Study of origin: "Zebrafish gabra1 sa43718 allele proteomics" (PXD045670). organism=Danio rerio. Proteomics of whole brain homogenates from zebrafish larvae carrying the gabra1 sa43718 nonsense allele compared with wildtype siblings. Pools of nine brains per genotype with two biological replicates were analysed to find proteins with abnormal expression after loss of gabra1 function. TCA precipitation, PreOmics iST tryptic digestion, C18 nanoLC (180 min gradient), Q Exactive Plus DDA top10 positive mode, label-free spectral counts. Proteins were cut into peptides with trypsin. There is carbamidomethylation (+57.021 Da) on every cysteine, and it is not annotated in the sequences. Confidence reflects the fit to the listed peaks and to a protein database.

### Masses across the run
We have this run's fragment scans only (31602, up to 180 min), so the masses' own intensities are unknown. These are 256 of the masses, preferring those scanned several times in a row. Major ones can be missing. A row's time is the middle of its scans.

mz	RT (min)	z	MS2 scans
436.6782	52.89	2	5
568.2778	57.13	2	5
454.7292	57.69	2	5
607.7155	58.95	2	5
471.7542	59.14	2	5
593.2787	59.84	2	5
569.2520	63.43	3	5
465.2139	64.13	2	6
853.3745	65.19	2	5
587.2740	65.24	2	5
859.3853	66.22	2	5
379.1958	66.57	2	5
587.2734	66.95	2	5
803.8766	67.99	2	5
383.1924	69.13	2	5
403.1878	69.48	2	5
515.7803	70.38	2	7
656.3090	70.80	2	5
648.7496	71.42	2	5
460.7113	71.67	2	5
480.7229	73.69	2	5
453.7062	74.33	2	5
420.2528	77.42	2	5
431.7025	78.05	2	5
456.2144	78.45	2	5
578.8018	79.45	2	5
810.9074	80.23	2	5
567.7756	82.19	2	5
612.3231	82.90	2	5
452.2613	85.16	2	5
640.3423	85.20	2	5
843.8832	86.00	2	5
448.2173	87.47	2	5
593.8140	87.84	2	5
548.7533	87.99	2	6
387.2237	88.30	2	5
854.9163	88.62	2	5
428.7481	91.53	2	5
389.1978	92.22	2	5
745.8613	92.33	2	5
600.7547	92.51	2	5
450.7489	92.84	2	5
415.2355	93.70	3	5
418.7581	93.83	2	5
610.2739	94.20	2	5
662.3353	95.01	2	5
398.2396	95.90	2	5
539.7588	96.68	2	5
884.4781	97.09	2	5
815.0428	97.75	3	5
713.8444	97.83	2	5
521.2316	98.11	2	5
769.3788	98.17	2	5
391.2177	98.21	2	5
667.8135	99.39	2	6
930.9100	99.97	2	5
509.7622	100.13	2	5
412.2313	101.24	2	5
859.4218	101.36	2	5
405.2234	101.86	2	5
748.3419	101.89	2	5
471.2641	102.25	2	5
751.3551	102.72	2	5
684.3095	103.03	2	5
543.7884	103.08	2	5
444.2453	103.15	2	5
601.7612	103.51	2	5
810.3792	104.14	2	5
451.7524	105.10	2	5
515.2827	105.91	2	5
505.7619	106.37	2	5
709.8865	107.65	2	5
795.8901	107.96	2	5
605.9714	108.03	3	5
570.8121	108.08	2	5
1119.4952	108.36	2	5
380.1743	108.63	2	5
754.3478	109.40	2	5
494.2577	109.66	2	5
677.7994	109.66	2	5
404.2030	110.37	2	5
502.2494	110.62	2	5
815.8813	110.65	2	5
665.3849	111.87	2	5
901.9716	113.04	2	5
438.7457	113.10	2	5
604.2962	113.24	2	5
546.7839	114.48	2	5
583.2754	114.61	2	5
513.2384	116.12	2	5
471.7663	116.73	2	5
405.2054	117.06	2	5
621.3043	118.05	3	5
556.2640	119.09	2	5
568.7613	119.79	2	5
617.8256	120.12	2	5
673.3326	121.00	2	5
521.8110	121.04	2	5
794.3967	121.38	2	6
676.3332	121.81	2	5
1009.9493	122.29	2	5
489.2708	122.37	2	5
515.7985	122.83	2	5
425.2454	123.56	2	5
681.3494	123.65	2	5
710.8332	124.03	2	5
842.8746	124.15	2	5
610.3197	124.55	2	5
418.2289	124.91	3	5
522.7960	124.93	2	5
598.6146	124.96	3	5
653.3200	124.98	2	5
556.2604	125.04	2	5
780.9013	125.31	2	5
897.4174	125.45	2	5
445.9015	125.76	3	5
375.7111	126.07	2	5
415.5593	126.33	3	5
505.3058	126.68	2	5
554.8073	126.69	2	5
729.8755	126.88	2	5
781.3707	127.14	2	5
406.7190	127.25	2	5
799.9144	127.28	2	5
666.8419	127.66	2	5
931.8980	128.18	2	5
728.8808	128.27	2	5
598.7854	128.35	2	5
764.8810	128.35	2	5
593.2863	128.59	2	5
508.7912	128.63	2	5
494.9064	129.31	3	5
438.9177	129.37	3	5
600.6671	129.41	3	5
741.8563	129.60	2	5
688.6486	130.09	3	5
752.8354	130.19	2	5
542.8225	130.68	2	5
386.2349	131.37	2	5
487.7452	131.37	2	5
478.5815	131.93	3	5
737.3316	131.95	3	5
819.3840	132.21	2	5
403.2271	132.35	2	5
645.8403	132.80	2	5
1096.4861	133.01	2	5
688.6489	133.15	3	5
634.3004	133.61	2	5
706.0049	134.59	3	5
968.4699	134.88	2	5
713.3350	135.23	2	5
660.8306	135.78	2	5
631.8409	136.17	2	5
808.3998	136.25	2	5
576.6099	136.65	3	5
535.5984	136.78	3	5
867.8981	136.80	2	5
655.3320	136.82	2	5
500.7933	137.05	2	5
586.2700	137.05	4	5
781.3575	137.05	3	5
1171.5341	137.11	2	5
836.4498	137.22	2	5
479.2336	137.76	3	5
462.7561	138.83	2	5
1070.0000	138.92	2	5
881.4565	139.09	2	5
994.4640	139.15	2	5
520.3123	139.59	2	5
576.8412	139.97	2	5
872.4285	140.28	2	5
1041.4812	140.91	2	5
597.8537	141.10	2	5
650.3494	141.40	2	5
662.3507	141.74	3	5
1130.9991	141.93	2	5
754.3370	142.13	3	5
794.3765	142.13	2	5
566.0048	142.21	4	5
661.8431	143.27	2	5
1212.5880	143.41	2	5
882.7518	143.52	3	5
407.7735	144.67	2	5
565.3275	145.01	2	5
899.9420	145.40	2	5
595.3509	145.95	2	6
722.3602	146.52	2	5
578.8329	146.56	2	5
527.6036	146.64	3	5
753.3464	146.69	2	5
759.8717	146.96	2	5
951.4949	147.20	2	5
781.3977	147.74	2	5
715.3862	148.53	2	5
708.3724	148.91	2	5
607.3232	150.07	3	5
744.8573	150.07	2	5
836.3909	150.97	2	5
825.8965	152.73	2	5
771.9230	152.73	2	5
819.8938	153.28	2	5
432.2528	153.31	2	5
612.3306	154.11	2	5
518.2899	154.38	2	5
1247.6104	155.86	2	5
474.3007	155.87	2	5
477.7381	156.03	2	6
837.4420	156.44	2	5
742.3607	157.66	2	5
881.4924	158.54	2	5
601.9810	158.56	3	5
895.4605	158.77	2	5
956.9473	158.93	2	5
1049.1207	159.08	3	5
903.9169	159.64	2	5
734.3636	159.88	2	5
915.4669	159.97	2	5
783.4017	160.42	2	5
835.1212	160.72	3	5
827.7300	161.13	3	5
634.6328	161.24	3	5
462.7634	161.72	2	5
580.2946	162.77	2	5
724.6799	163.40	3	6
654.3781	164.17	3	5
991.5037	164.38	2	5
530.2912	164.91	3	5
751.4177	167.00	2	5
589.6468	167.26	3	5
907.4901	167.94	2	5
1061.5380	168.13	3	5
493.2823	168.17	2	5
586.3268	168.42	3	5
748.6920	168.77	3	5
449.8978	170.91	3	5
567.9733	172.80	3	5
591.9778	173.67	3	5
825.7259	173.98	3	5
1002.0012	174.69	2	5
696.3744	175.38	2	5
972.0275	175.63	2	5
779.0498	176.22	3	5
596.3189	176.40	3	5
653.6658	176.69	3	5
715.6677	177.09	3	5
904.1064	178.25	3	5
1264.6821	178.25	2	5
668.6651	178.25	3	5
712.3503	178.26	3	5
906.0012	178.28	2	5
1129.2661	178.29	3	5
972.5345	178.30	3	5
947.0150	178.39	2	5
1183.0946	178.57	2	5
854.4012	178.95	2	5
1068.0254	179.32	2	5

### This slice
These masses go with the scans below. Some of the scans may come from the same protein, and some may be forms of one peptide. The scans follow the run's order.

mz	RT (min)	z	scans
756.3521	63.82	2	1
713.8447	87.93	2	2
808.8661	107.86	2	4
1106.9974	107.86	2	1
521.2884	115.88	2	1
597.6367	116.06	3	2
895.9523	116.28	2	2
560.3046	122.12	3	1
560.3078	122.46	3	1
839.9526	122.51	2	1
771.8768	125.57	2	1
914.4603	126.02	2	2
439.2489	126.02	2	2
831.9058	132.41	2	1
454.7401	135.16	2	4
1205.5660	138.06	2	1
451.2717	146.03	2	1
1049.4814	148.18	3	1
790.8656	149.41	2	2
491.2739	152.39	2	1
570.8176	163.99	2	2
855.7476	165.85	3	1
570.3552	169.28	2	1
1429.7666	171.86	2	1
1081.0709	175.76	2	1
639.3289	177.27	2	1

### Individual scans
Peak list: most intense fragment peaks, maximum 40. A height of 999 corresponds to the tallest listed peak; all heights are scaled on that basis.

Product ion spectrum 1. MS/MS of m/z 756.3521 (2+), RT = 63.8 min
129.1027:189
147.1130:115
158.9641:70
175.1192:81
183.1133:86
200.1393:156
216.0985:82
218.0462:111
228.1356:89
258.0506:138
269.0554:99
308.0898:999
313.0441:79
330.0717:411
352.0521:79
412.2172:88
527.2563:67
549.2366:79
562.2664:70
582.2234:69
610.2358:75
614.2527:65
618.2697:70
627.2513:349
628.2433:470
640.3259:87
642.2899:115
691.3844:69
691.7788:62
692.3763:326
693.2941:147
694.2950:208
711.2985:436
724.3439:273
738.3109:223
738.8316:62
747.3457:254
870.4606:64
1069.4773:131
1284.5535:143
Peptide call: QVSQSEDSDFNKK [fairly high, 90%]
From: Protein leg1a (leg1a, A5PF61)
Marked peaks: 147.1130 -> y1+; 1069.4773 -> y9+; 1284.5535 -> y11+; 228.1356 -> b2+; 129.1027 -> y1-H2O+; 200.1393 -> a2+; 747.3457 -> precursor-H2O++

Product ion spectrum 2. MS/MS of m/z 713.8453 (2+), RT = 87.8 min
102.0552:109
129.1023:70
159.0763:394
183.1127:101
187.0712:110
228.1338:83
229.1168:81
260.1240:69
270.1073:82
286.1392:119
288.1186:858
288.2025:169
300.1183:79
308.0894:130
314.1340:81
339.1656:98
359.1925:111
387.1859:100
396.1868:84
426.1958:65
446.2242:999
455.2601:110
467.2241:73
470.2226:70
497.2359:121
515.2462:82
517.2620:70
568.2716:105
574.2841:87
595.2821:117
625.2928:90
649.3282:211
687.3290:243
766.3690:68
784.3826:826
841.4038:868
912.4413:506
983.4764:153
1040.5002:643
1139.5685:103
Peptide call: TGEVGAAGPP[Oxidation]GAP[Oxidation]GEK [medium, 75%]
From: Chihuahua (col1a1a, Q6U1J5), if the peptide is right
Marked peaks: 446.2242 -> y4+; 517.2620 -> y5+; 574.2841 -> y6+; 687.3290 -> y7+; 784.3826 -> y8+; 841.4038 -> y9+; 912.4413 -> y10+; 983.4764 -> y11+; 1040.5002 -> y12+; 1139.5685 -> y13+; 159.0763 -> b2+; 288.1186 -> b3+; 387.1859 -> b4+; 515.2462 -> b6+; 129.1023 -> y1-H2O+; 766.3690 -> y8-H2O+; 270.1073 -> b3-H2O+; 426.1958 -> b5-H2O+; 497.2359 -> b6-H2O+; 568.2716 -> b7-H2O+; 625.2928 -> b8-H2O+; 260.1240 -> a3+; 359.1925 -> a4+; 187.0712 -> internal GE; 228.1338 -> internal VGA; 229.1168 -> internal EV; 286.1392 -> internal GEV; 300.1183 -> internal P[Oxidation]GE; 339.1656 -> internal AGPP[Oxidation]; 102.0552 -> imm E

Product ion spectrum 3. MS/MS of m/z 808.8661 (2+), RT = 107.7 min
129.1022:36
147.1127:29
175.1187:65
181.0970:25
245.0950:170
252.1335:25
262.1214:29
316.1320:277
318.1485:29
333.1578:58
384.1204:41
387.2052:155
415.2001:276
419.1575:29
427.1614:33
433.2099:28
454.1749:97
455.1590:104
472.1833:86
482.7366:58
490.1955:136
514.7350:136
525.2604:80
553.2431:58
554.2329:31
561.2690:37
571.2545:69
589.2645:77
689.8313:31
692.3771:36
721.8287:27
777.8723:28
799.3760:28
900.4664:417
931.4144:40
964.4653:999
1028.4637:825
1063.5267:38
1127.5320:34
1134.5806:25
Peptide call: SSPM[Oxidation]AVPGP[Oxidation]M[Oxidation]GPMGPR [very low, 10%]; SSPM[Oxidation]AVPGPM[Oxidation]GP[Oxidation]MGPR [very low, 10%]; SSPM[Oxidation]AVP[Oxidation]GPM[Oxidation]GPMGPR [very low, 5%]
The fragments leave the site open.
From: Chihuahua (col1a1a, Q6U1J5), if the peptide is right
Marked peaks under the best match: 175.1187 -> y1+; 931.4144 -> y9+; 1028.4637 -> y10+; 514.7350 -> y10++; 1127.5320 -> y11+; 721.8287 -> y14++; 419.1575 -> b4+; 490.1955 -> b5+; 589.2645 -> b6+; 964.4653 -> y10-CH4SO+; 482.7366 -> y10-CH4SO++; 1063.5267 -> y11-CH4SO+; 689.8313 -> y14-CH4SO++; 472.1833 -> b5-H2O+; 571.2545 -> b6-H2O+; 561.2690 -> a6+; 316.1320 -> internal PM[Oxidation]A; 318.1485 -> internal M[Oxidation]AV; 415.2001 -> internal PM[Oxidation]AV

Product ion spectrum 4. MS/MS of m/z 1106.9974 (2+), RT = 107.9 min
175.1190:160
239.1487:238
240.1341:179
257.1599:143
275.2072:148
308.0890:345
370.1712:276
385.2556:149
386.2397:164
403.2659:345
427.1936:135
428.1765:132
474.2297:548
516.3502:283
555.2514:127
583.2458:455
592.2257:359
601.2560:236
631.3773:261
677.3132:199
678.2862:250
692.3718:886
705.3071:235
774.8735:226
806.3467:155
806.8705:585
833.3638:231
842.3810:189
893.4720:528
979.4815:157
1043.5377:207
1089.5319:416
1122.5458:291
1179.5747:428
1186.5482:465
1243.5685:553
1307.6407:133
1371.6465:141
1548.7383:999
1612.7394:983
Peptide call: GESGAAGAP[Oxidation]GAQGPP[Oxidation]GLQGM[Oxidation]P[Oxidation]GER [very low, 35%]
From: Chihuahua (col1a1a, Q6U1J5), if the peptide is right
Marked peaks: 175.1190 -> y1+; 474.2297 -> y4+; 678.2862 -> y6+; 806.3467 -> y7+; 1186.5482 -> y11+; 1243.5685 -> y12+; 1371.6465 -> y13+; 1612.7394 -> y16+; 806.8705 -> y16++; 842.3810 -> y17++; 601.2560 -> b8+; 1122.5458 -> y11-CH4SO+; 1179.5747 -> y12-CH4SO+; 677.3132 -> y13-H2O++; 1548.7383 -> y16-CH4SO+; 774.8735 -> y16-CH4SO++; 583.2458 -> b8-H2O+; 370.1712 -> internal P[Oxidation]GAQ; 427.1936 -> internal P[Oxidation]GAQG

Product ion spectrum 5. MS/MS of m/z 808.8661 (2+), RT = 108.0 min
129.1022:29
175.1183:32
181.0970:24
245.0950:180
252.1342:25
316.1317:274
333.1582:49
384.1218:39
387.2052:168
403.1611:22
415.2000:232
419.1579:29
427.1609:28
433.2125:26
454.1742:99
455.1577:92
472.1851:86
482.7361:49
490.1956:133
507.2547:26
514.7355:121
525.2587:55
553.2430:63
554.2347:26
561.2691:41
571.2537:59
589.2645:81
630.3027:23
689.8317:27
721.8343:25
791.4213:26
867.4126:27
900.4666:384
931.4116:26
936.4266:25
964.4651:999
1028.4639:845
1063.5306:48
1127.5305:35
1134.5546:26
Peptide call: SSPM[Oxidation]AVPGPM[Oxidation]GP[Oxidation]MGPR [very low, 20%]; SSPM[Oxidation]AVPGPM[Oxidation]GPM[Oxidation]GPR [very low, 5%]
The fragments leave the site open.
From: Chihuahua (col1a1a, Q6U1J5), if the peptide is right
Marked peaks under the best match: 175.1183 -> y1+; 630.3027 -> y6+; 931.4116 -> y9+; 1028.4639 -> y10+; 514.7355 -> y10++; 1127.5305 -> y11+; 721.8343 -> y14++; 419.1579 -> b4+; 490.1956 -> b5+; 589.2645 -> b6+; 867.4126 -> y9-CH4SO+; 964.4651 -> y10-CH4SO+; 482.7361 -> y10-CH4SO++; 1063.5306 -> y11-CH4SO+; 689.8317 -> y14-CH4SO++; 472.1851 -> b5-H2O+; 571.2537 -> b6-H2O+; 561.2691 -> a6+; 252.1342 -> internal PGP; 316.1317 -> internal PM[Oxidation]A; 403.1611 -> internal SPM[Oxidation]A; 415.2000 -> internal PM[Oxidation]AV

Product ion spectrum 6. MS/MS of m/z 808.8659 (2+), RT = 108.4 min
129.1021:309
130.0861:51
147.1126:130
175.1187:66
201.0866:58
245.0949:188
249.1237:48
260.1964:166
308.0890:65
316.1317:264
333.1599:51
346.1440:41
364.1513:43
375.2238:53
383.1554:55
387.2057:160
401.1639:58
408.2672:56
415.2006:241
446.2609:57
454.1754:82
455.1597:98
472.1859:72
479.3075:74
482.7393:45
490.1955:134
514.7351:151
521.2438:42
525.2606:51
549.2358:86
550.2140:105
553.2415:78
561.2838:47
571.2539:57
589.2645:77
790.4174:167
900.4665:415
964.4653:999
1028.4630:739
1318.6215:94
Peptide call: none found

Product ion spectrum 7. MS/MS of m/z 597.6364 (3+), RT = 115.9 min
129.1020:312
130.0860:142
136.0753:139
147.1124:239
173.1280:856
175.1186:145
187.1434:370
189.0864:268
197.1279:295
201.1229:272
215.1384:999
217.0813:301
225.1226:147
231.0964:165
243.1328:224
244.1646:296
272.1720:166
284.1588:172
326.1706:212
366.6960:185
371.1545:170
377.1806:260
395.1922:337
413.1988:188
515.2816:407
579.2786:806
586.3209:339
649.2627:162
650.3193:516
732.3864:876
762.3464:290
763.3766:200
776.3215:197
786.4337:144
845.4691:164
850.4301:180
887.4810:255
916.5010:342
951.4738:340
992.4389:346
Peptide call: SELM[Oxidation]ANNVALPSADSKK [fairly high, 90%]
From: Thymopoietin b (tmpob, Q503J3)
Marked peaks: 147.1124 -> y1+; 732.3864 -> y7+; 366.6960 -> y7++; 845.4691 -> y8+; 916.5010 -> y9+; 217.0813 -> b2+; 776.3215 -> b7+; 129.1020 -> y1-H2O+; 130.0860 -> y1-NH3+; 413.1988 -> b4-CH4SO+; 189.0864 -> a2+; 371.1545 -> internal PSAD
Looks chimeric with: EITSLAPSTM[Oxidation]K, 2+, precursor 597.31. Ions: 243.1328 -> b2+; 395.1922 -> y3+; 579.2786 -> y5+; 650.3193 -> y6+; 850.4301 -> y8+; 951.4738 -> y9+

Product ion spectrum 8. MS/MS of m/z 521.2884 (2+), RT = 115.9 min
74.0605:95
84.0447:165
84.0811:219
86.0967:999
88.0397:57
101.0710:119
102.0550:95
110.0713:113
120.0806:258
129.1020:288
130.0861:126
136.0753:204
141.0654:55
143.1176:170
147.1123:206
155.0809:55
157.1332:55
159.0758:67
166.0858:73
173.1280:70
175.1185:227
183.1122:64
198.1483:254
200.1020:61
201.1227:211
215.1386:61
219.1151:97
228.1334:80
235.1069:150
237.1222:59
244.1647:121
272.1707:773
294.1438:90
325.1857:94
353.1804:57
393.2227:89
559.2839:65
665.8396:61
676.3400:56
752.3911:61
Peptide call: QAGLLTADPR [high, 99%]
From: Small ribosomal subunit protein uS9m (mrps9, Q0P4B8)
Marked peaks: 175.1185 -> y1+; 272.1707 -> y2+; 559.2839 -> y5+; 200.1020 -> b2+; 353.1804 -> b4-NH3+; 752.3911 -> b8-H2O+; 101.0710 -> a1+; 74.0605 -> imm T; 84.0447 -> imm Q-NH3; 86.0967 -> imm L/I; 88.0397 -> imm D

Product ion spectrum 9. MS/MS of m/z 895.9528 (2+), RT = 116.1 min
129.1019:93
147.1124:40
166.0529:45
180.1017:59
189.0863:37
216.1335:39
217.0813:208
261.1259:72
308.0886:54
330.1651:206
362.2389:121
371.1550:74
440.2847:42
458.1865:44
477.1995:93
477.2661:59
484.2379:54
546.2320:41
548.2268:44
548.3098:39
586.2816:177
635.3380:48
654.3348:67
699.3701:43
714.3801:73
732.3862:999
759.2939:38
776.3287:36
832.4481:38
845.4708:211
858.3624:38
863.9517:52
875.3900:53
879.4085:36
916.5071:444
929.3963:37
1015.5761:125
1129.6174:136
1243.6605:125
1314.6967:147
The same neutral mass as scan 7, at another charge and at about the same time. Shared peaks include scan 7's b2+, b7+, y1+, y7+, y8+ and y9+.
Peptide call: SELM[Oxidation]ANNVALPSADSKK [high, 99%]
From: Thymopoietin b (tmpob, Q503J3)
Marked peaks: 147.1124 -> y1+; 362.2389 -> y3+; 477.2661 -> y4+; 635.3380 -> y6+; 732.3862 -> y7+; 845.4708 -> y8+; 916.5071 -> y9+; 1015.5761 -> y10+; 1129.6174 -> y11+; 1243.6605 -> y12+; 1314.6967 -> y13+; 217.0813 -> b2+; 330.1651 -> b3+; 477.1995 -> b4+; 776.3287 -> b7+; 875.3900 -> b8+; 129.1019 -> y1-H2O+; 714.3801 -> y7-H2O+; 484.2379 -> b5-CH4SO+; 759.2939 -> b7-NH3+; 858.3624 -> b8-NH3+; 929.3963 -> b9-NH3+; 189.0863 -> a2+; 863.9517 -> precursor-CH4SO++; 216.1335 -> internal SK; 261.1259 -> internal LM[Oxidation]; 371.1550 -> internal PSAD; 458.1865 -> internal PSADS; 586.2816 -> internal PSADSK

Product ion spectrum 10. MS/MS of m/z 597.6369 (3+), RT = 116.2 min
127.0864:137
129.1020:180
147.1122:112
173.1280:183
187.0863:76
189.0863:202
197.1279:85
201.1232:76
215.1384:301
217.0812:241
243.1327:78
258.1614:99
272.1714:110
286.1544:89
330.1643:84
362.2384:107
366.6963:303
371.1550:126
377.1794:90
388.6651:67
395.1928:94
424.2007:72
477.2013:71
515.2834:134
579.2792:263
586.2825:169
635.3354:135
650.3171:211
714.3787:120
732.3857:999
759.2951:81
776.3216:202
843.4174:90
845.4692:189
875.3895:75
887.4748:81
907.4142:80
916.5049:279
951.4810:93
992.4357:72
The same precursor as scan 7 and at about the same time. The peaks in common include scan 7's b2+, b7+, y1+, y7+, y7++, y8+ and y9+.
Peptide call: SELM[Oxidation]ANNVALPSADSKK [high, 99%]
From: Thymopoietin b (tmpob, Q503J3)
Marked peaks: 147.1122 -> y1+; 362.2384 -> y3+; 635.3354 -> y6+; 732.3857 -> y7+; 366.6963 -> y7++; 845.4692 -> y8+; 916.5049 -> y9+; 217.0812 -> b2+; 330.1643 -> b3+; 477.2013 -> b4+; 776.3216 -> b7+; 875.3895 -> b8+; 129.1020 -> y1-H2O+; 714.3787 -> y7-H2O+; 759.2951 -> b7-NH3+; 189.0863 -> a2+; 371.1550 -> internal PSAD; 586.2825 -> internal PSADSK
Looks chimeric with: EITSLAPSTM[Oxidation]K, 2+, precursor 597.31. Ions: 243.1327 -> b2+; 395.1928 -> y3+; 579.2792 -> y5+; 650.3171 -> y6+; 951.4810 -> y9+

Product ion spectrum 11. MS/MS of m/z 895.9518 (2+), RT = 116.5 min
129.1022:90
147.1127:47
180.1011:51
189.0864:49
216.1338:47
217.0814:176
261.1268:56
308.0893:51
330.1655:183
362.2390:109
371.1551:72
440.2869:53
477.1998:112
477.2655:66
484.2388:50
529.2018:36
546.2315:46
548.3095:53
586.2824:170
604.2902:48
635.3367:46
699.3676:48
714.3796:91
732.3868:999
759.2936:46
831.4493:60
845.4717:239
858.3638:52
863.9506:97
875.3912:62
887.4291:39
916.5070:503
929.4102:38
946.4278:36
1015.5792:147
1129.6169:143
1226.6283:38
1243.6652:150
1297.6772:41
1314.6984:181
Same neutral mass as scan 10, in a different charge state and at about the same time. Shared peaks include that scan's b4+, b8+, y1+, y3+, y6+, y7+, y8+ and y9+.
Peptide call: SELM[Oxidation]ANNVALPSADSKK [high, 99%]
From: Thymopoietin b (tmpob, Q503J3)
Marked peaks: 147.1127 -> y1+; 362.2390 -> y3+; 477.2655 -> y4+; 635.3367 -> y6+; 732.3868 -> y7+; 845.4717 -> y8+; 916.5070 -> y9+; 1015.5792 -> y10+; 1129.6169 -> y11+; 1243.6652 -> y12+; 1314.6984 -> y13+; 217.0814 -> b2+; 330.1655 -> b3+; 477.1998 -> b4+; 875.3912 -> b8+; 946.4278 -> b9+; 129.1022 -> y1-H2O+; 714.3796 -> y7-H2O+; 1226.6283 -> y12-NH3+; 1297.6772 -> y13-NH3+; 484.2388 -> b5-CH4SO+; 759.2936 -> b7-NH3+; 858.3638 -> b8-NH3+; 929.4102 -> b9-NH3+; 189.0864 -> a2+; 863.9506 -> precursor-CH4SO++; 887.4291 -> precursor-NH3++; 216.1338 -> internal SK; 261.1268 -> internal LM[Oxidation]; 371.1551 -> internal PSAD; 586.2824 -> internal PSADSK

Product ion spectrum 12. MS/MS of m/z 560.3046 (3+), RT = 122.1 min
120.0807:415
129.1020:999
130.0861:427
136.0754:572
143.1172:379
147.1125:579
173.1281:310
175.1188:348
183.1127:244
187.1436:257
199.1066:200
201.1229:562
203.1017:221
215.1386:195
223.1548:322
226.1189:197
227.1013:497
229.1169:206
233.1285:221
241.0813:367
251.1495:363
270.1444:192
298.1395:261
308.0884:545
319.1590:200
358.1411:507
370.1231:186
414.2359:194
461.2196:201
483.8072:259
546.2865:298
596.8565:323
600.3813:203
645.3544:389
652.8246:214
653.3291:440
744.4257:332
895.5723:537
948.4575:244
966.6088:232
Peptide call: EEEVPEAPVVTKPVR [fairly high, 90%]
From: Thymopoietin b (tmpob, Q503J3)
Marked peaks: 175.1188 -> y1+; 600.3813 -> y5+; 895.5723 -> y8+; 966.6088 -> y9+; 483.8072 -> y9++; 596.8565 -> y11++; 241.0813 -> b2-H2O+; 370.1231 -> b3-H2O+
Looks chimeric with: EVM[Oxidation]VVNIGDK, 2+, precursor 560.29. Ions: 147.1125 -> y1+; 229.1169 -> b2+; 319.1590 -> y3+; 546.2865 -> y5+; 645.3544 -> y6+; 744.4257 -> y7+

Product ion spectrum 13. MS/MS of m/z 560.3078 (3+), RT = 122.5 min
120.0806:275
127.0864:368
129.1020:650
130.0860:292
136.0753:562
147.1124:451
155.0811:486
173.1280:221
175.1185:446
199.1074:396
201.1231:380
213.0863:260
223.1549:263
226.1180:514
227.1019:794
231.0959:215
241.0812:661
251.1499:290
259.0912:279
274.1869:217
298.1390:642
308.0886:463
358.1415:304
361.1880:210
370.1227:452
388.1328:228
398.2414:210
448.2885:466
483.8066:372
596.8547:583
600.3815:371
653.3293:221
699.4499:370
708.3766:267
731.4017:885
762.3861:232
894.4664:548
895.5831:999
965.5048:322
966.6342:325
Same precursor as scan 12 and at about the same time. Shared peaks include scan 12's y1+, y5+, y9++ and y11++.
Peptide call: EEEVPEAPVVTKPVR [high, 99%]
From: Thymopoietin b (tmpob, Q503J3)
Marked peaks: 175.1185 -> y1+; 274.1869 -> y2+; 600.3815 -> y5+; 699.4499 -> y6+; 448.2885 -> y8++; 483.8066 -> y9++; 596.8547 -> y11++; 259.0912 -> b2+; 388.1328 -> b3+; 241.0812 -> b2-H2O+; 370.1227 -> b3-H2O+; 231.0959 -> a2+; 298.1390 -> internal PEA

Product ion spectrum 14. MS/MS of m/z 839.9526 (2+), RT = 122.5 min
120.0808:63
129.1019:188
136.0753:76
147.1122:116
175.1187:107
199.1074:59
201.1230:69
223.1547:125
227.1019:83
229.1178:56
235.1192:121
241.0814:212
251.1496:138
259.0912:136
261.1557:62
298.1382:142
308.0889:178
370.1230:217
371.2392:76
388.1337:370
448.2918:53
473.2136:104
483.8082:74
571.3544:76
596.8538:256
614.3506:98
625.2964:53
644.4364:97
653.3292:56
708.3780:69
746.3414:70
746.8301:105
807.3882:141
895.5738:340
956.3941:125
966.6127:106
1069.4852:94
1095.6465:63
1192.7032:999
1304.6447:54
The same neutral mass as scan 12, in a different charge state and at about the same time. Shared peaks include scan 12's y1+, y8+, y9+, y9++ and y11++.
Peptide call: EEEVPEAPVVTKPVR [high, 99%]
From: Thymopoietin b (tmpob, Q503J3)
Marked peaks: 175.1187 -> y1+; 371.2392 -> y3+; 895.5738 -> y8+; 448.2918 -> y8++; 966.6127 -> y9+; 483.8082 -> y9++; 1095.6465 -> y10+; 1192.7032 -> y11+; 596.8538 -> y11++; 259.0912 -> b2+; 388.1337 -> b3+; 241.0814 -> b2-H2O+; 370.1230 -> b3-H2O+; 199.1074 -> internal PE-CO; 201.1230 -> internal VT; 227.1019 -> internal PE; 229.1178 -> internal EV; 298.1382 -> internal PEA

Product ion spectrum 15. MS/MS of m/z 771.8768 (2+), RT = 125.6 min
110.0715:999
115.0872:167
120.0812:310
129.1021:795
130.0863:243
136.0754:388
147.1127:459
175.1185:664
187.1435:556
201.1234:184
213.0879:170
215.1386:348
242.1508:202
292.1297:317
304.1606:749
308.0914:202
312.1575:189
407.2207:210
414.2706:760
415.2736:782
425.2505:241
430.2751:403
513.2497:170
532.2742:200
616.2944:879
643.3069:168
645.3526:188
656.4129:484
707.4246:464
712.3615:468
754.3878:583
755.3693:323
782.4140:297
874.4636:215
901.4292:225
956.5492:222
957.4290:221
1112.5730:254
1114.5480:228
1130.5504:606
Peptide call: TLEDSSQHILDER [high, 99%]
From: Zinc finger protein 536 isoform X1 (znf536, A0AC58G0M5)
Marked peaks: 175.1185 -> y1+; 304.1606 -> y2+; 532.2742 -> y4+; 645.3526 -> y5+; 782.4140 -> y6+; 215.1386 -> b2+; 187.1435 -> a2+; 110.0715 -> imm H

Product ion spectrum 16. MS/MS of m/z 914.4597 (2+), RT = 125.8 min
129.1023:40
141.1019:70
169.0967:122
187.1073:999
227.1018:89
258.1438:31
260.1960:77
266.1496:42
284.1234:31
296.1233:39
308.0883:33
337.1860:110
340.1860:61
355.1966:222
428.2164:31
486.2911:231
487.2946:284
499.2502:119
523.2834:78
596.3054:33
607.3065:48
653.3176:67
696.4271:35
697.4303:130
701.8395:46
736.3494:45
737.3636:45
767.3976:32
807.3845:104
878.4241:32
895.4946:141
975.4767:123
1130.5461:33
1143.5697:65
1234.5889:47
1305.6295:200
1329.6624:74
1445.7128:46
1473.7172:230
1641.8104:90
Peptide call: EPKPADKSAQEASEVNK [fairly high, 90%]
From: [histone H3]-lysine(4) N-methyltransferase (kmt2bb, F8W580)
Marked peaks: 975.4767 -> y9+; 1305.6295 -> y12+; 653.3176 -> y12++; 1473.7172 -> y14+; 737.3636 -> y14++; 227.1018 -> b2+; 355.1966 -> b3+; 523.2834 -> b5+; 129.1023 -> y1-H2O+; 337.1860 -> b3-H2O+; 284.1234 -> internal PAD; 499.2502 -> internal PADKS

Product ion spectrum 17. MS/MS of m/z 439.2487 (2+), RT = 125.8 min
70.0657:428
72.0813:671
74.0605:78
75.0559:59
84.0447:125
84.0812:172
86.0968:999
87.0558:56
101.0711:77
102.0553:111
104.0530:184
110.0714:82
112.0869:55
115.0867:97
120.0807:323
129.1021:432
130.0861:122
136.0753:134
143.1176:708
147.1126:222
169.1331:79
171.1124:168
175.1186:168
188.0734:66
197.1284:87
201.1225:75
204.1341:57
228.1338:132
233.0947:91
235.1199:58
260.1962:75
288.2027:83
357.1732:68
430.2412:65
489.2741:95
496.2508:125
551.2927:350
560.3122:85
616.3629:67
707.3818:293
Peptide call: GIGVGFATR [high, 99%]
From: Fatty acid-binding protein 3, muscle and heart (fabp3, Q8UVG7)
Marked peaks: 175.1186 -> y1+; 551.2927 -> y5+; 707.3818 -> y7+; 171.1124 -> b2+; 228.1338 -> b3+; 143.1176 -> a2+; 430.2412 -> precursor-H2O++; 72.0813 -> imm V; 74.0605 -> imm T; 86.0968 -> imm L/I; 112.0869 -> imm R-NH3; 120.0807 -> imm F

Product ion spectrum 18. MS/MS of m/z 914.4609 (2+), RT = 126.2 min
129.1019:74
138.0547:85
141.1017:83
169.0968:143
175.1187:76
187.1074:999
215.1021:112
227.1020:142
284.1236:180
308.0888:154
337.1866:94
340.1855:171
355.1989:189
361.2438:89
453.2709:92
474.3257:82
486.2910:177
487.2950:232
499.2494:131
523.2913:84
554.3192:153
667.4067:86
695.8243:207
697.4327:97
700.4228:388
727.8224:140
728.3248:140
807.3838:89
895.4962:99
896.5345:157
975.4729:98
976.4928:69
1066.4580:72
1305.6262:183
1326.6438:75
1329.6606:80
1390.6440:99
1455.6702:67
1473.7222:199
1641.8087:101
Same precursor as scan 16 and at about the same time. The peaks in common include scan 16's b2+, b3+, b5+, y9+, y12+ and y14+.
Peptide call: EPKPADKSAQEASEVNK [fairly high, 90%]
From: [histone H3]-lysine(4) N-methyltransferase (kmt2bb, F8W580)
Marked peaks: 975.4729 -> y9+; 1305.6262 -> y12+; 1473.7222 -> y14+; 227.1020 -> b2+; 355.1989 -> b3+; 523.2913 -> b5+; 129.1019 -> y1-H2O+; 337.1866 -> b3-H2O+

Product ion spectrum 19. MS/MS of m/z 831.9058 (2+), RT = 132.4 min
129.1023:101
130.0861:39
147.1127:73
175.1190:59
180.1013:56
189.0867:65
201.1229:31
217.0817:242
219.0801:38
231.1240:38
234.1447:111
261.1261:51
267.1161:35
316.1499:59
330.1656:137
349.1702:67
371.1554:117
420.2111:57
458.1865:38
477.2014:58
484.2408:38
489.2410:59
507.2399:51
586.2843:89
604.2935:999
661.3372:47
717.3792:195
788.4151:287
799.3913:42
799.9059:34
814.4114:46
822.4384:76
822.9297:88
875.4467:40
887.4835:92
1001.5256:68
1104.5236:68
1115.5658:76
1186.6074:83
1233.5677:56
Compared with scan 7, the neutral mass is about 128.09 Da lighter. The peaks in common include that scan's b2+ and y1+. Shifted by that mass: that scan's y7+ to 604.2935 (y6+ here), y8+ to 717.3792 (y7+ here), y9+ to 788.4151 (y8+ here).
Peptide call: SELM[Oxidation]ANNVALPSADSK [high, 99%]
From: Thymopoietin b (tmpob, Q503J3)
Marked peaks: 147.1127 -> y1+; 234.1447 -> y2+; 349.1702 -> y3+; 420.2111 -> y4+; 507.2399 -> y5+; 604.2935 -> y6+; 717.3792 -> y7+; 788.4151 -> y8+; 887.4835 -> y9+; 1001.5256 -> y10+; 1115.5658 -> y11+; 1186.6074 -> y12+; 217.0817 -> b2+; 330.1656 -> b3+; 477.2014 -> b4+; 129.1023 -> y1-H2O+; 130.0861 -> y1-NH3+; 586.2843 -> y6-H2O+; 484.2408 -> b5-CH4SO+; 189.0867 -> a2+; 799.9059 -> precursor-CH4SO++; 219.0801 -> internal M[Oxidation]A; 261.1261 -> internal LM[Oxidation]; 371.1554 -> internal PSAD; 458.1865 -> internal PSADS

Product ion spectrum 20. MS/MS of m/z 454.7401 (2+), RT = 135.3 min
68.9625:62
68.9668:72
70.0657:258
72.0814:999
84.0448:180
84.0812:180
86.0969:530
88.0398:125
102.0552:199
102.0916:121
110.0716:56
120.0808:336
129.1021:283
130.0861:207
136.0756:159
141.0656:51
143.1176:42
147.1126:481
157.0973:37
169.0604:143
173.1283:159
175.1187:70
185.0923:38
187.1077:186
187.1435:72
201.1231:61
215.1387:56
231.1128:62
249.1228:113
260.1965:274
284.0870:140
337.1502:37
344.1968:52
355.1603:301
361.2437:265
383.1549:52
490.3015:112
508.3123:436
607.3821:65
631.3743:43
Peptide call: EGDVFTLK [high, 98%]
From: Fatty acid-binding protein 3, muscle and heart (fabp3, Q8UVG7)
Marked peaks: 147.1126 -> y1+; 260.1965 -> y2+; 361.2437 -> y3+; 508.3123 -> y4+; 607.3821 -> y5+; 129.1021 -> y1-H2O+; 130.0861 -> y1-NH3+; 490.3015 -> y4-H2O+; 169.0604 -> b2-H2O+; 284.0870 -> b3-H2O+; 383.1549 -> b4-H2O+; 102.0552 -> a1+; 187.1435 -> internal TL-CO; 215.1387 -> internal TL; 231.1128 -> internal FT-H2O; 249.1228 -> internal FT; 72.0814 -> imm V; 84.0448 -> imm E-H2O; 84.0812 -> imm K-NH3; 86.0969 -> imm L/I; 88.0398 -> imm D; 120.0808 -> imm F

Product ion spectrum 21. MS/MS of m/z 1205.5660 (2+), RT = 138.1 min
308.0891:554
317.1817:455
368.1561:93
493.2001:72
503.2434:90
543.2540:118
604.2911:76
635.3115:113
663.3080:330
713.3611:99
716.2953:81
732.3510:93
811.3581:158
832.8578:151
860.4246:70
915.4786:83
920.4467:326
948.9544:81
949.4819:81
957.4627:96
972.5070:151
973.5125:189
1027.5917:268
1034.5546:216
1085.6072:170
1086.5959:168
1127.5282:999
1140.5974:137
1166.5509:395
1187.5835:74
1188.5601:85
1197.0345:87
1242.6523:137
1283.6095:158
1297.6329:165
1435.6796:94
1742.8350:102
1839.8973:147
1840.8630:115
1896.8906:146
Peptide call: GEQGAAGPP[Oxidation]GFQGLP[Oxidation]GPQGATGEP[Oxidation]GK [very low, 35%]
From: Chihuahua (col1a1a, Q6U1J5), if the peptide is right
Marked peaks: 317.1817 -> y3+; 503.2434 -> y5+; 604.2911 -> y6+; 732.3510 -> y8+; 860.4246 -> y9+; 957.4627 -> y10+; 1127.5282 -> y12+; 1297.6329 -> y14+; 713.3611 -> y15++; 1742.8350 -> y18+; 1839.8973 -> y19+; 920.4467 -> y19++; 1896.8906 -> y20+; 948.9544 -> y20++; 1283.6095 -> b14+; 1435.6796 -> b16-H2O+; 1197.0345 -> precursor-NH3++; 543.2540 -> internal PP[Oxidation]GFQ

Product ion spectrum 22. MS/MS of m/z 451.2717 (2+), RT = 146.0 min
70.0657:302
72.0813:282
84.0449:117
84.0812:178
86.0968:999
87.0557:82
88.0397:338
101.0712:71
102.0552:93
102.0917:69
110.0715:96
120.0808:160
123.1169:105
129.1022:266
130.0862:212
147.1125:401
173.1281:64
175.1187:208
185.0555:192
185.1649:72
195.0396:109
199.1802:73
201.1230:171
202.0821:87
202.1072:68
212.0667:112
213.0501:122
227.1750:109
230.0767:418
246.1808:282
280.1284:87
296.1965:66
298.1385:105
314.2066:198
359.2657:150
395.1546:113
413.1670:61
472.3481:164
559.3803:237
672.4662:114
Peptide call: DNLSILVK [high, 99%]
From: Calcium-binding protein 39-like (cab39l, Q5U373)
Marked peaks: 147.1125 -> y1+; 246.1808 -> y2+; 359.2657 -> y3+; 472.3481 -> y4+; 559.3803 -> y5+; 672.4662 -> y6+; 230.0767 -> b2+; 129.1022 -> y1-H2O+; 130.0862 -> y1-NH3+; 212.0667 -> b2-H2O+; 213.0501 -> b2-NH3+; 413.1670 -> b4-NH3+; 88.0397 -> a1+; 202.0821 -> a2+; 173.1281 -> internal LS-CO; 199.1802 -> internal IL-CO; 201.1230 -> internal LS; 227.1750 -> internal IL; 296.1965 -> internal LSI-H2O; 314.2066 -> internal LSI; 72.0813 -> imm V; 84.0812 -> imm K-NH3; 86.0968 -> imm L/I; 87.0557 -> imm N

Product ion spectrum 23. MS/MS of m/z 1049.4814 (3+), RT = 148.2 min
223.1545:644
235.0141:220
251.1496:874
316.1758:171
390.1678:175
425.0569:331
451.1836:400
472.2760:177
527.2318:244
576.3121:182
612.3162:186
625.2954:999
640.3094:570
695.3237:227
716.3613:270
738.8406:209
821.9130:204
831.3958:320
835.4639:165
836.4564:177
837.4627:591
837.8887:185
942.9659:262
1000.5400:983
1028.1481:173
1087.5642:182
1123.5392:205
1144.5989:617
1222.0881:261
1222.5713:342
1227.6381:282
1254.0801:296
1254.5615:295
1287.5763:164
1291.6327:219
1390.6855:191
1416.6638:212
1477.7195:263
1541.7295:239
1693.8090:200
Peptide call: HLM[Oxidation]EIPVDATHESESYM[Oxidation]GSPSLTEQGLR [fairly high, 90%]
From: Ependymin (epd, P17561)
Marked peaks: 1000.5400 -> y9+; 1087.5642 -> y10+; 1144.5989 -> y11+; 1291.6327 -> y12+; 1541.7295 -> y14+; 1254.0801 -> y23++; 251.1496 -> b2+; 527.2318 -> b4+; 640.3094 -> b5+; 1123.5392 -> b10+; 695.3237 -> b12++; 738.8406 -> b13++; 1227.6381 -> y12-CH4SO+; 1390.6855 -> y13-CH4SO+; 1477.7195 -> y14-CH4SO+; 1693.8090 -> y16-CH4SO+; 576.3121 -> b5-CH4SO+; 837.8887 -> b15-H2O++; 223.1545 -> a2+; 612.3162 -> a5+; 1028.1481 -> precursor-CH4SO+++; 390.1678 -> internal LM[Oxidation]E

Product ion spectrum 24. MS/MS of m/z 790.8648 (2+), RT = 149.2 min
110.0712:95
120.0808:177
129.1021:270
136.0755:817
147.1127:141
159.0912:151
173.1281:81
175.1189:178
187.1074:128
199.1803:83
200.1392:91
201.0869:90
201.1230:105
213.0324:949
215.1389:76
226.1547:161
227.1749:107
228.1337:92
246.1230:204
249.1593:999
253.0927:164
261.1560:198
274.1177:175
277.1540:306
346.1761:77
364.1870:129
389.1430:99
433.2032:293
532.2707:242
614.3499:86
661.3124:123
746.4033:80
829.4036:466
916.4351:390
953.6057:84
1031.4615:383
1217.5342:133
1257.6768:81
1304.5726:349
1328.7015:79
Peptide call: YISWDSPAEVGDGGK [high, 99%]
From: Thymopoietin b (tmpob, Q503J3)
Marked peaks: 147.1127 -> y1+; 261.1560 -> y3+; 433.2032 -> y5+; 532.2707 -> y6+; 661.3124 -> y7+; 829.4036 -> y9+; 916.4351 -> y10+; 1031.4615 -> y11+; 1217.5342 -> y12+; 1304.5726 -> y13+; 277.1540 -> b2+; 364.1870 -> b3+; 129.1021 -> y1-H2O+; 187.1074 -> y2-NH3+; 346.1761 -> b3-H2O+; 249.1593 -> a2+; 173.1281 -> internal IS-CO; 201.0869 -> internal AE; 201.1230 -> internal IS; 246.1230 -> internal SW-CO; 274.1177 -> internal SW; 389.1430 -> internal SWD; 136.0755 -> imm Y; 159.0912 -> imm W

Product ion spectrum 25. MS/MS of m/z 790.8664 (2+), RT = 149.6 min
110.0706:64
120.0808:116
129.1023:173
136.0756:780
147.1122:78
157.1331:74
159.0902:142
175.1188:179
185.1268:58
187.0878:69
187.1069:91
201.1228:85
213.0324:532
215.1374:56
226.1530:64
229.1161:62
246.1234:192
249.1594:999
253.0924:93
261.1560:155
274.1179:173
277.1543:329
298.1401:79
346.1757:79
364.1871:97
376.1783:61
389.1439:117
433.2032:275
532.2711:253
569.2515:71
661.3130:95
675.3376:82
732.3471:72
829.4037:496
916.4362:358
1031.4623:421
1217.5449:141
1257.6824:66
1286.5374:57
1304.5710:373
Same precursor as scan 24 and at about the same time. Recurring here: scan 24's y5+, y6+, y7+, y9+, y10+, y11+, y12+ and y13+.
Peptide call: YISWDSPAEVGDGGK [high, 99%]
From: Thymopoietin b (tmpob, Q503J3)
Marked peaks: 147.1122 -> y1+; 261.1560 -> y3+; 376.1783 -> y4+; 433.2032 -> y5+; 532.2711 -> y6+; 661.3130 -> y7+; 732.3471 -> y8+; 829.4037 -> y9+; 916.4362 -> y10+; 1031.4623 -> y11+; 1217.5449 -> y12+; 1304.5710 -> y13+; 277.1543 -> b2+; 364.1871 -> b3+; 129.1023 -> y1-H2O+; 187.1069 -> y2-NH3+; 346.1757 -> b3-H2O+; 249.1594 -> a2+; 201.1228 -> internal IS; 229.1161 -> internal EV; 246.1234 -> internal SW-CO; 274.1179 -> internal SW; 298.1401 -> internal PAE; 389.1439 -> internal SWD; 569.2515 -> internal PAEVGD; 136.0756 -> imm Y; 159.0902 -> imm W

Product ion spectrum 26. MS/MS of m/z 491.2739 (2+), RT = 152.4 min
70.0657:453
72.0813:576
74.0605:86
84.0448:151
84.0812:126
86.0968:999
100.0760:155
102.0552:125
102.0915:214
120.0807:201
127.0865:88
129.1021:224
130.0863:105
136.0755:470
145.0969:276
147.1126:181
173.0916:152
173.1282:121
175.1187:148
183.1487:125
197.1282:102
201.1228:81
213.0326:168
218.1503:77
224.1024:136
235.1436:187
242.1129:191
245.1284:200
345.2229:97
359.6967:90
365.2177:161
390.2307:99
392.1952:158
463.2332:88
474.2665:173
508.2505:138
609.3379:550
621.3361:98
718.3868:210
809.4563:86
Peptide call: ATSIPFFAK [high, 99%]
From: Dihydropyrimidine dehydrogenase [NADP(+)] (dpyd, Q6NYG8)
Marked peaks: 147.1126 -> y1+; 218.1503 -> y2+; 365.2177 -> y3+; 609.3379 -> y5+; 809.4563 -> y7+; 173.0916 -> b2+; 129.1021 -> y1-H2O+; 130.0863 -> y1-NH3+; 201.1228 -> y2-NH3+; 242.1129 -> b3-H2O+; 145.0969 -> a2+; 245.1284 -> internal PF; 392.1952 -> internal PFF; 463.2332 -> internal PFFA; 70.0657 -> imm P; 74.0605 -> imm T; 84.0812 -> imm K-NH3; 86.0968 -> imm L/I; 120.0807 -> imm F

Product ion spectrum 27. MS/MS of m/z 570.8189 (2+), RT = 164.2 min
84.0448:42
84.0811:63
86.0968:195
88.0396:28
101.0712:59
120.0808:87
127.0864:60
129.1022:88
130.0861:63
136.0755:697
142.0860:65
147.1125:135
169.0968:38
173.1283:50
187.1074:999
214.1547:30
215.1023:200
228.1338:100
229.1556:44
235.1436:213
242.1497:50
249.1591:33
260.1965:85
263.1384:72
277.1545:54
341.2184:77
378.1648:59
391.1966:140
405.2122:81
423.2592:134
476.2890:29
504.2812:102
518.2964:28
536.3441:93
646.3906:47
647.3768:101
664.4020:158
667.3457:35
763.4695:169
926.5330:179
Peptide call: DVYVQLYLK [high, 99%]
From: Thymopoietin b (tmpob, Q503J3)
Marked peaks: 147.1125 -> y1+; 260.1965 -> y2+; 423.2592 -> y3+; 536.3441 -> y4+; 664.4020 -> y5+; 763.4695 -> y6+; 926.5330 -> y7+; 215.1023 -> b2+; 378.1648 -> b3+; 129.1022 -> y1-H2O+; 130.0861 -> y1-NH3+; 647.3768 -> y5-NH3+; 88.0396 -> a1+; 187.1074 -> a2+; 214.1547 -> internal QL-CO; 228.1338 -> internal VQ; 235.1436 -> internal VY-CO; 242.1497 -> internal QL; 249.1591 -> internal LY-CO; 263.1384 -> internal VY; 277.1545 -> internal LY; 341.2184 -> internal VQL; 391.1966 -> internal YVQ; 405.2122 -> internal QLY; 504.2812 -> internal YVQL; 518.2964 -> internal QLYL; 84.0448 -> imm Q-NH3; 84.0811 -> imm K-NH3; 86.0968 -> imm L/I; 101.0712 -> imm Q; 136.0755 -> imm Y

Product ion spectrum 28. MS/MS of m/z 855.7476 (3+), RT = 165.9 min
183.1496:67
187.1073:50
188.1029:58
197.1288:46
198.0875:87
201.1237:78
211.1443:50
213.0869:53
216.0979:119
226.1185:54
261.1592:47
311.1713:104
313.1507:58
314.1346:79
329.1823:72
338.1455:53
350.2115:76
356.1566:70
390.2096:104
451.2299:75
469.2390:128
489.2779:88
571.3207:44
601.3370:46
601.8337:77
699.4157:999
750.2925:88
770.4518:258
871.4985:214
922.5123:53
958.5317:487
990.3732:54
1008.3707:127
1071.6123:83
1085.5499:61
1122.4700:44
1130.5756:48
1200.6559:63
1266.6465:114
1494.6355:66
Peptide call: NTISAPDTFSSDEEISTAPLVTNR [fairly high, 90%]
From: Thymopoietin b (tmpob, Q503J3)
Marked peaks: 390.2096 -> y3+; 489.2779 -> y4+; 699.4157 -> y6+; 350.2115 -> y6++; 770.4518 -> y7+; 871.4985 -> y8+; 958.5317 -> y9+; 1071.6123 -> y10+; 1200.6559 -> y11+; 216.0979 -> b2+; 329.1823 -> b3+; 1494.6355 -> b14+; 198.0875 -> b2-H2O+; 311.1713 -> b3-H2O+; 469.2390 -> b5-H2O+; 188.1029 -> a2+; 183.1496 -> internal PL-CO; 201.1237 -> internal IS; 211.1443 -> internal PL; 213.0869 -> internal PD; 314.1346 -> internal PDT

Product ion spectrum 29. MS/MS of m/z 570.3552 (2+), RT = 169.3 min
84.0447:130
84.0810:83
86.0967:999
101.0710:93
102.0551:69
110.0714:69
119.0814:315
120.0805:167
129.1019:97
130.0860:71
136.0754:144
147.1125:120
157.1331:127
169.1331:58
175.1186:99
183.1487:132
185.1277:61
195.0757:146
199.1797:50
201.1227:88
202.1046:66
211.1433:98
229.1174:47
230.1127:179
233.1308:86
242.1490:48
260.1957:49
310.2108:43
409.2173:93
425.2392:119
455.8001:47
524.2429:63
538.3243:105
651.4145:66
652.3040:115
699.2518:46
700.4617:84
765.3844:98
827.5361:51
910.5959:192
Peptide call: TQPIVDILLK [medium, 75%]
From: Calcium-binding protein 39-like (cab39l, Q5U373), if the peptide is right
Marked peaks: 147.1125 -> y1+; 260.1957 -> y2+; 700.4617 -> y6+; 910.5959 -> y8+; 455.8001 -> y8++; 230.1127 -> b2+; 129.1019 -> y1-H2O+; 130.0860 -> y1-NH3+; 310.2108 -> internal PIV; 425.2392 -> internal PIVD; 538.3243 -> internal PIVDI; 84.0447 -> imm Q-NH3; 84.0810 -> imm K-NH3; 86.0967 -> imm L/I; 101.0710 -> imm Q

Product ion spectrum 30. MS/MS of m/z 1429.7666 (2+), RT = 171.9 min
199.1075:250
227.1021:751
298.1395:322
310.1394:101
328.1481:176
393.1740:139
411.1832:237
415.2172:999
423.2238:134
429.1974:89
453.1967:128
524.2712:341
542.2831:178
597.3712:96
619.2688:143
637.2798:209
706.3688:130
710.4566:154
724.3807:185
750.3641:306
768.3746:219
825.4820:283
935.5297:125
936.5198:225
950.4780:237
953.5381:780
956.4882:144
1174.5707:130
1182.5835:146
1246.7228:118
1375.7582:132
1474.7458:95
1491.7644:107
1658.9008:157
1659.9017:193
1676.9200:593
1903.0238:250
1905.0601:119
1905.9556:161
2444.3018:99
Peptide call: KLQQVLDQPPVETSLPEPETTIPEAV [fairly high, 90%]
From: Thymopoietin b (tmpob, Q503J3)
Marked peaks: 415.2172 -> y4+; 956.4882 -> y9+; 1182.5835 -> y11+; 1905.9556 -> y18+; 597.3712 -> b5+; 710.4566 -> b6+; 825.4820 -> b7+; 953.5381 -> b8+; 1246.7228 -> b11+; 1375.7582 -> b12+; 1676.9200 -> b15+; 1903.0238 -> b17+; 2444.3018 -> b22+; 935.5297 -> b8-H2O+; 936.5198 -> b8-NH3+; 1658.9008 -> b15-H2O+; 1659.9017 -> b15-NH3+; 199.1075 -> internal PE-CO; 227.1021 -> internal PE; 298.1395 -> internal PEA; 310.1394 -> internal PET-H2O; 328.1481 -> internal PET; 423.2238 -> internal PPVE; 429.1974 -> internal PETT; 453.1967 -> internal PEPE; 524.2712 -> internal PPVET; 542.2831 -> internal PETTI

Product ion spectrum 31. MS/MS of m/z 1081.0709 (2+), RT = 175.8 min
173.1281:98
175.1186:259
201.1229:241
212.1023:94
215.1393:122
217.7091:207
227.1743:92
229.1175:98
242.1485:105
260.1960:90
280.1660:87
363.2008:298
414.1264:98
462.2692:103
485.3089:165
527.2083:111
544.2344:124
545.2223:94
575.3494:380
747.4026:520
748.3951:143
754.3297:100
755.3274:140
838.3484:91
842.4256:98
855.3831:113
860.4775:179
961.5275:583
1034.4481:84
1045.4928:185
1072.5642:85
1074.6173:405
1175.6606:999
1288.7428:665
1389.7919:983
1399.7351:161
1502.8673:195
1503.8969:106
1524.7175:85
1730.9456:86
Peptide call: EVSDNNLTLTLTLGDIVSTR [high, 99%]
From: Fatty acid-binding protein 3, muscle and heart (fabp3, Q8UVG7)
Marked peaks: 175.1186 -> y1+; 363.2008 -> y3+; 462.2692 -> y4+; 575.3494 -> y5+; 747.4026 -> y7+; 860.4775 -> y8+; 961.5275 -> y9+; 1074.6173 -> y10+; 1175.6606 -> y11+; 1288.7428 -> y12+; 1389.7919 -> y13+; 1502.8673 -> y14+; 1730.9456 -> y16+; 229.1175 -> b2+; 545.2223 -> b5+; 527.2083 -> b5-H2O+; 754.3297 -> b7-H2O+; 755.3274 -> b7-NH3+; 855.3831 -> b8-H2O+; 201.1229 -> a2+; 1072.5642 -> precursor-NH3++; 215.1393 -> internal LT

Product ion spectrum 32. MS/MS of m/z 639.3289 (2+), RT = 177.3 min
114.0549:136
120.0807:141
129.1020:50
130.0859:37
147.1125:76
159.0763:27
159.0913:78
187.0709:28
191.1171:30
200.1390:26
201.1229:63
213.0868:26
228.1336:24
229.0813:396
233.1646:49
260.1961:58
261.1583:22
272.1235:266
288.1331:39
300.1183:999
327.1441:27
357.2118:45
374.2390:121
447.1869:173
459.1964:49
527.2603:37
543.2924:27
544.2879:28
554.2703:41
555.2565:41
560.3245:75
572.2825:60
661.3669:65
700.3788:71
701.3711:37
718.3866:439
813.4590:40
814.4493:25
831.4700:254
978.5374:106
Peptide call: [Acetyl]-ADAFIGTWNLK [high, 99%]
From: Fatty acid-binding protein 3, muscle and heart (fabp3, Q8UVG7)
Marked peaks: 147.1125 -> y1+; 260.1961 -> y2+; 374.2390 -> y3+; 661.3669 -> y5+; 718.3866 -> y6+; 831.4700 -> y7+; 978.5374 -> y8+; 114.0549 -> b1+; 229.0813 -> b2+; 300.1183 -> b3+; 447.1869 -> b4+; 129.1020 -> y1-H2O+; 130.0859 -> y1-NH3+; 357.2118 -> y3-NH3+; 543.2924 -> y4-NH3+; 700.3788 -> y6-H2O+; 813.4590 -> y7-H2O+; 814.4493 -> y7-NH3+; 272.1235 -> a3+; 159.0763 -> internal GT; 187.0709 -> internal DA; 200.1390 -> internal NL-CO; 228.1336 -> internal NL; 233.1646 -> internal FI-CO; 261.1583 -> internal FI; 288.1331 -> internal TW; 459.1964 -> internal GTWN; 120.0807 -> imm F; 159.0913 -> imm W

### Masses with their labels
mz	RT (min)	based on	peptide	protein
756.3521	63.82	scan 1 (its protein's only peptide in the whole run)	QVSQSEDSDFNKK	leg1a (rests on one peptide)
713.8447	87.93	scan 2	TGEVGAAGPP[Oxidation]GAP[Oxidation]GEK (uncertain)	col1a1a, if the peptide is right
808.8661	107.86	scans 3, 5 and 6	SSPM[Oxidation]AVPGPM[Oxidation]GP[Oxidation]MGPR (only a guess)	col1a1a, if the peptide is right
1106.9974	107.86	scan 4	GESGAAGAP[Oxidation]GAQGPP[Oxidation]GLQGM[Oxidation]P[Oxidation]GER (only a guess)	col1a1a, if the peptide is right
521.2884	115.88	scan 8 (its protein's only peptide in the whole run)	QAGLLTADPR	mrps9 (rests on one peptide)
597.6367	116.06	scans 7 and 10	SELM[Oxidation]ANNVALPSADSKK	tmpob
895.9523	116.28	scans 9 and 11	SELM[Oxidation]ANNVALPSADSKK	tmpob
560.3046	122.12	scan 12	EEEVPEAPVVTKPVR	tmpob
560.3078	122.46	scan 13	EEEVPEAPVVTKPVR	tmpob
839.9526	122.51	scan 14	EEEVPEAPVVTKPVR	tmpob
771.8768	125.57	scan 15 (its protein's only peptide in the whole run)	TLEDSSQHILDER	znf536 (rests on one peptide)
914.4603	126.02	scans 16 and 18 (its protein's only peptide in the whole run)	EPKPADKSAQEASEVNK	kmt2bb (rests on one peptide)
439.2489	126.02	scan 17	GIGVGFATR	fabp3
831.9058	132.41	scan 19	SELM[Oxidation]ANNVALPSADSK	tmpob
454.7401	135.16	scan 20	EGDVFTLK	fabp3
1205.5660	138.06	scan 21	GEQGAAGPP[Oxidation]GFQGLP[Oxidation]GPQGATGEP[Oxidation]GK (only a guess)	col1a1a, if the peptide is right
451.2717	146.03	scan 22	DNLSILVK	cab39l
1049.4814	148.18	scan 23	HLM[Oxidation]EIPVDATHESESYM[Oxidation]GSPSLTEQGLR	epd
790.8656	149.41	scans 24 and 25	YISWDSPAEVGDGGK	tmpob
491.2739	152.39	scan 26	ATSIPFFAK	dpyd
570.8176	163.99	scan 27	DVYVQLYLK	tmpob
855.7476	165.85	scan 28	NTISAPDTFSSDEEISTAPLVTNR	tmpob
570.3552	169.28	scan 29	TQPIVDILLK (uncertain)	cab39l, if the peptide is right
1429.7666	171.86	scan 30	KLQQVLDQPPVETSLPEPETTIPEAV	tmpob
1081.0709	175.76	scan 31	EVSDNNLTLTLTLGDIVSTR	fabp3
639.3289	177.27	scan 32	[Acetyl]-ADAFIGTWNLK	fabp3

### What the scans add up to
- Scans 7, 9, 10, 11, 12, 13, 14, 19, 24, 25, 27, 28 and 30: 7 peptides of Thymopoietin b (tmpob, Q503J3). These scans cover residues 18-43, 52-75, 129-154, 177-191 and 346-360 of its 360 residues.
- Scans 17, 20, 31 and 32: 4 peptides of Fatty acid-binding protein 3, muscle and heart (fabp3, Q8UVG7). These scans cover residues 2-12, 23-31, 46-53 and 108-127 of its 133 residues.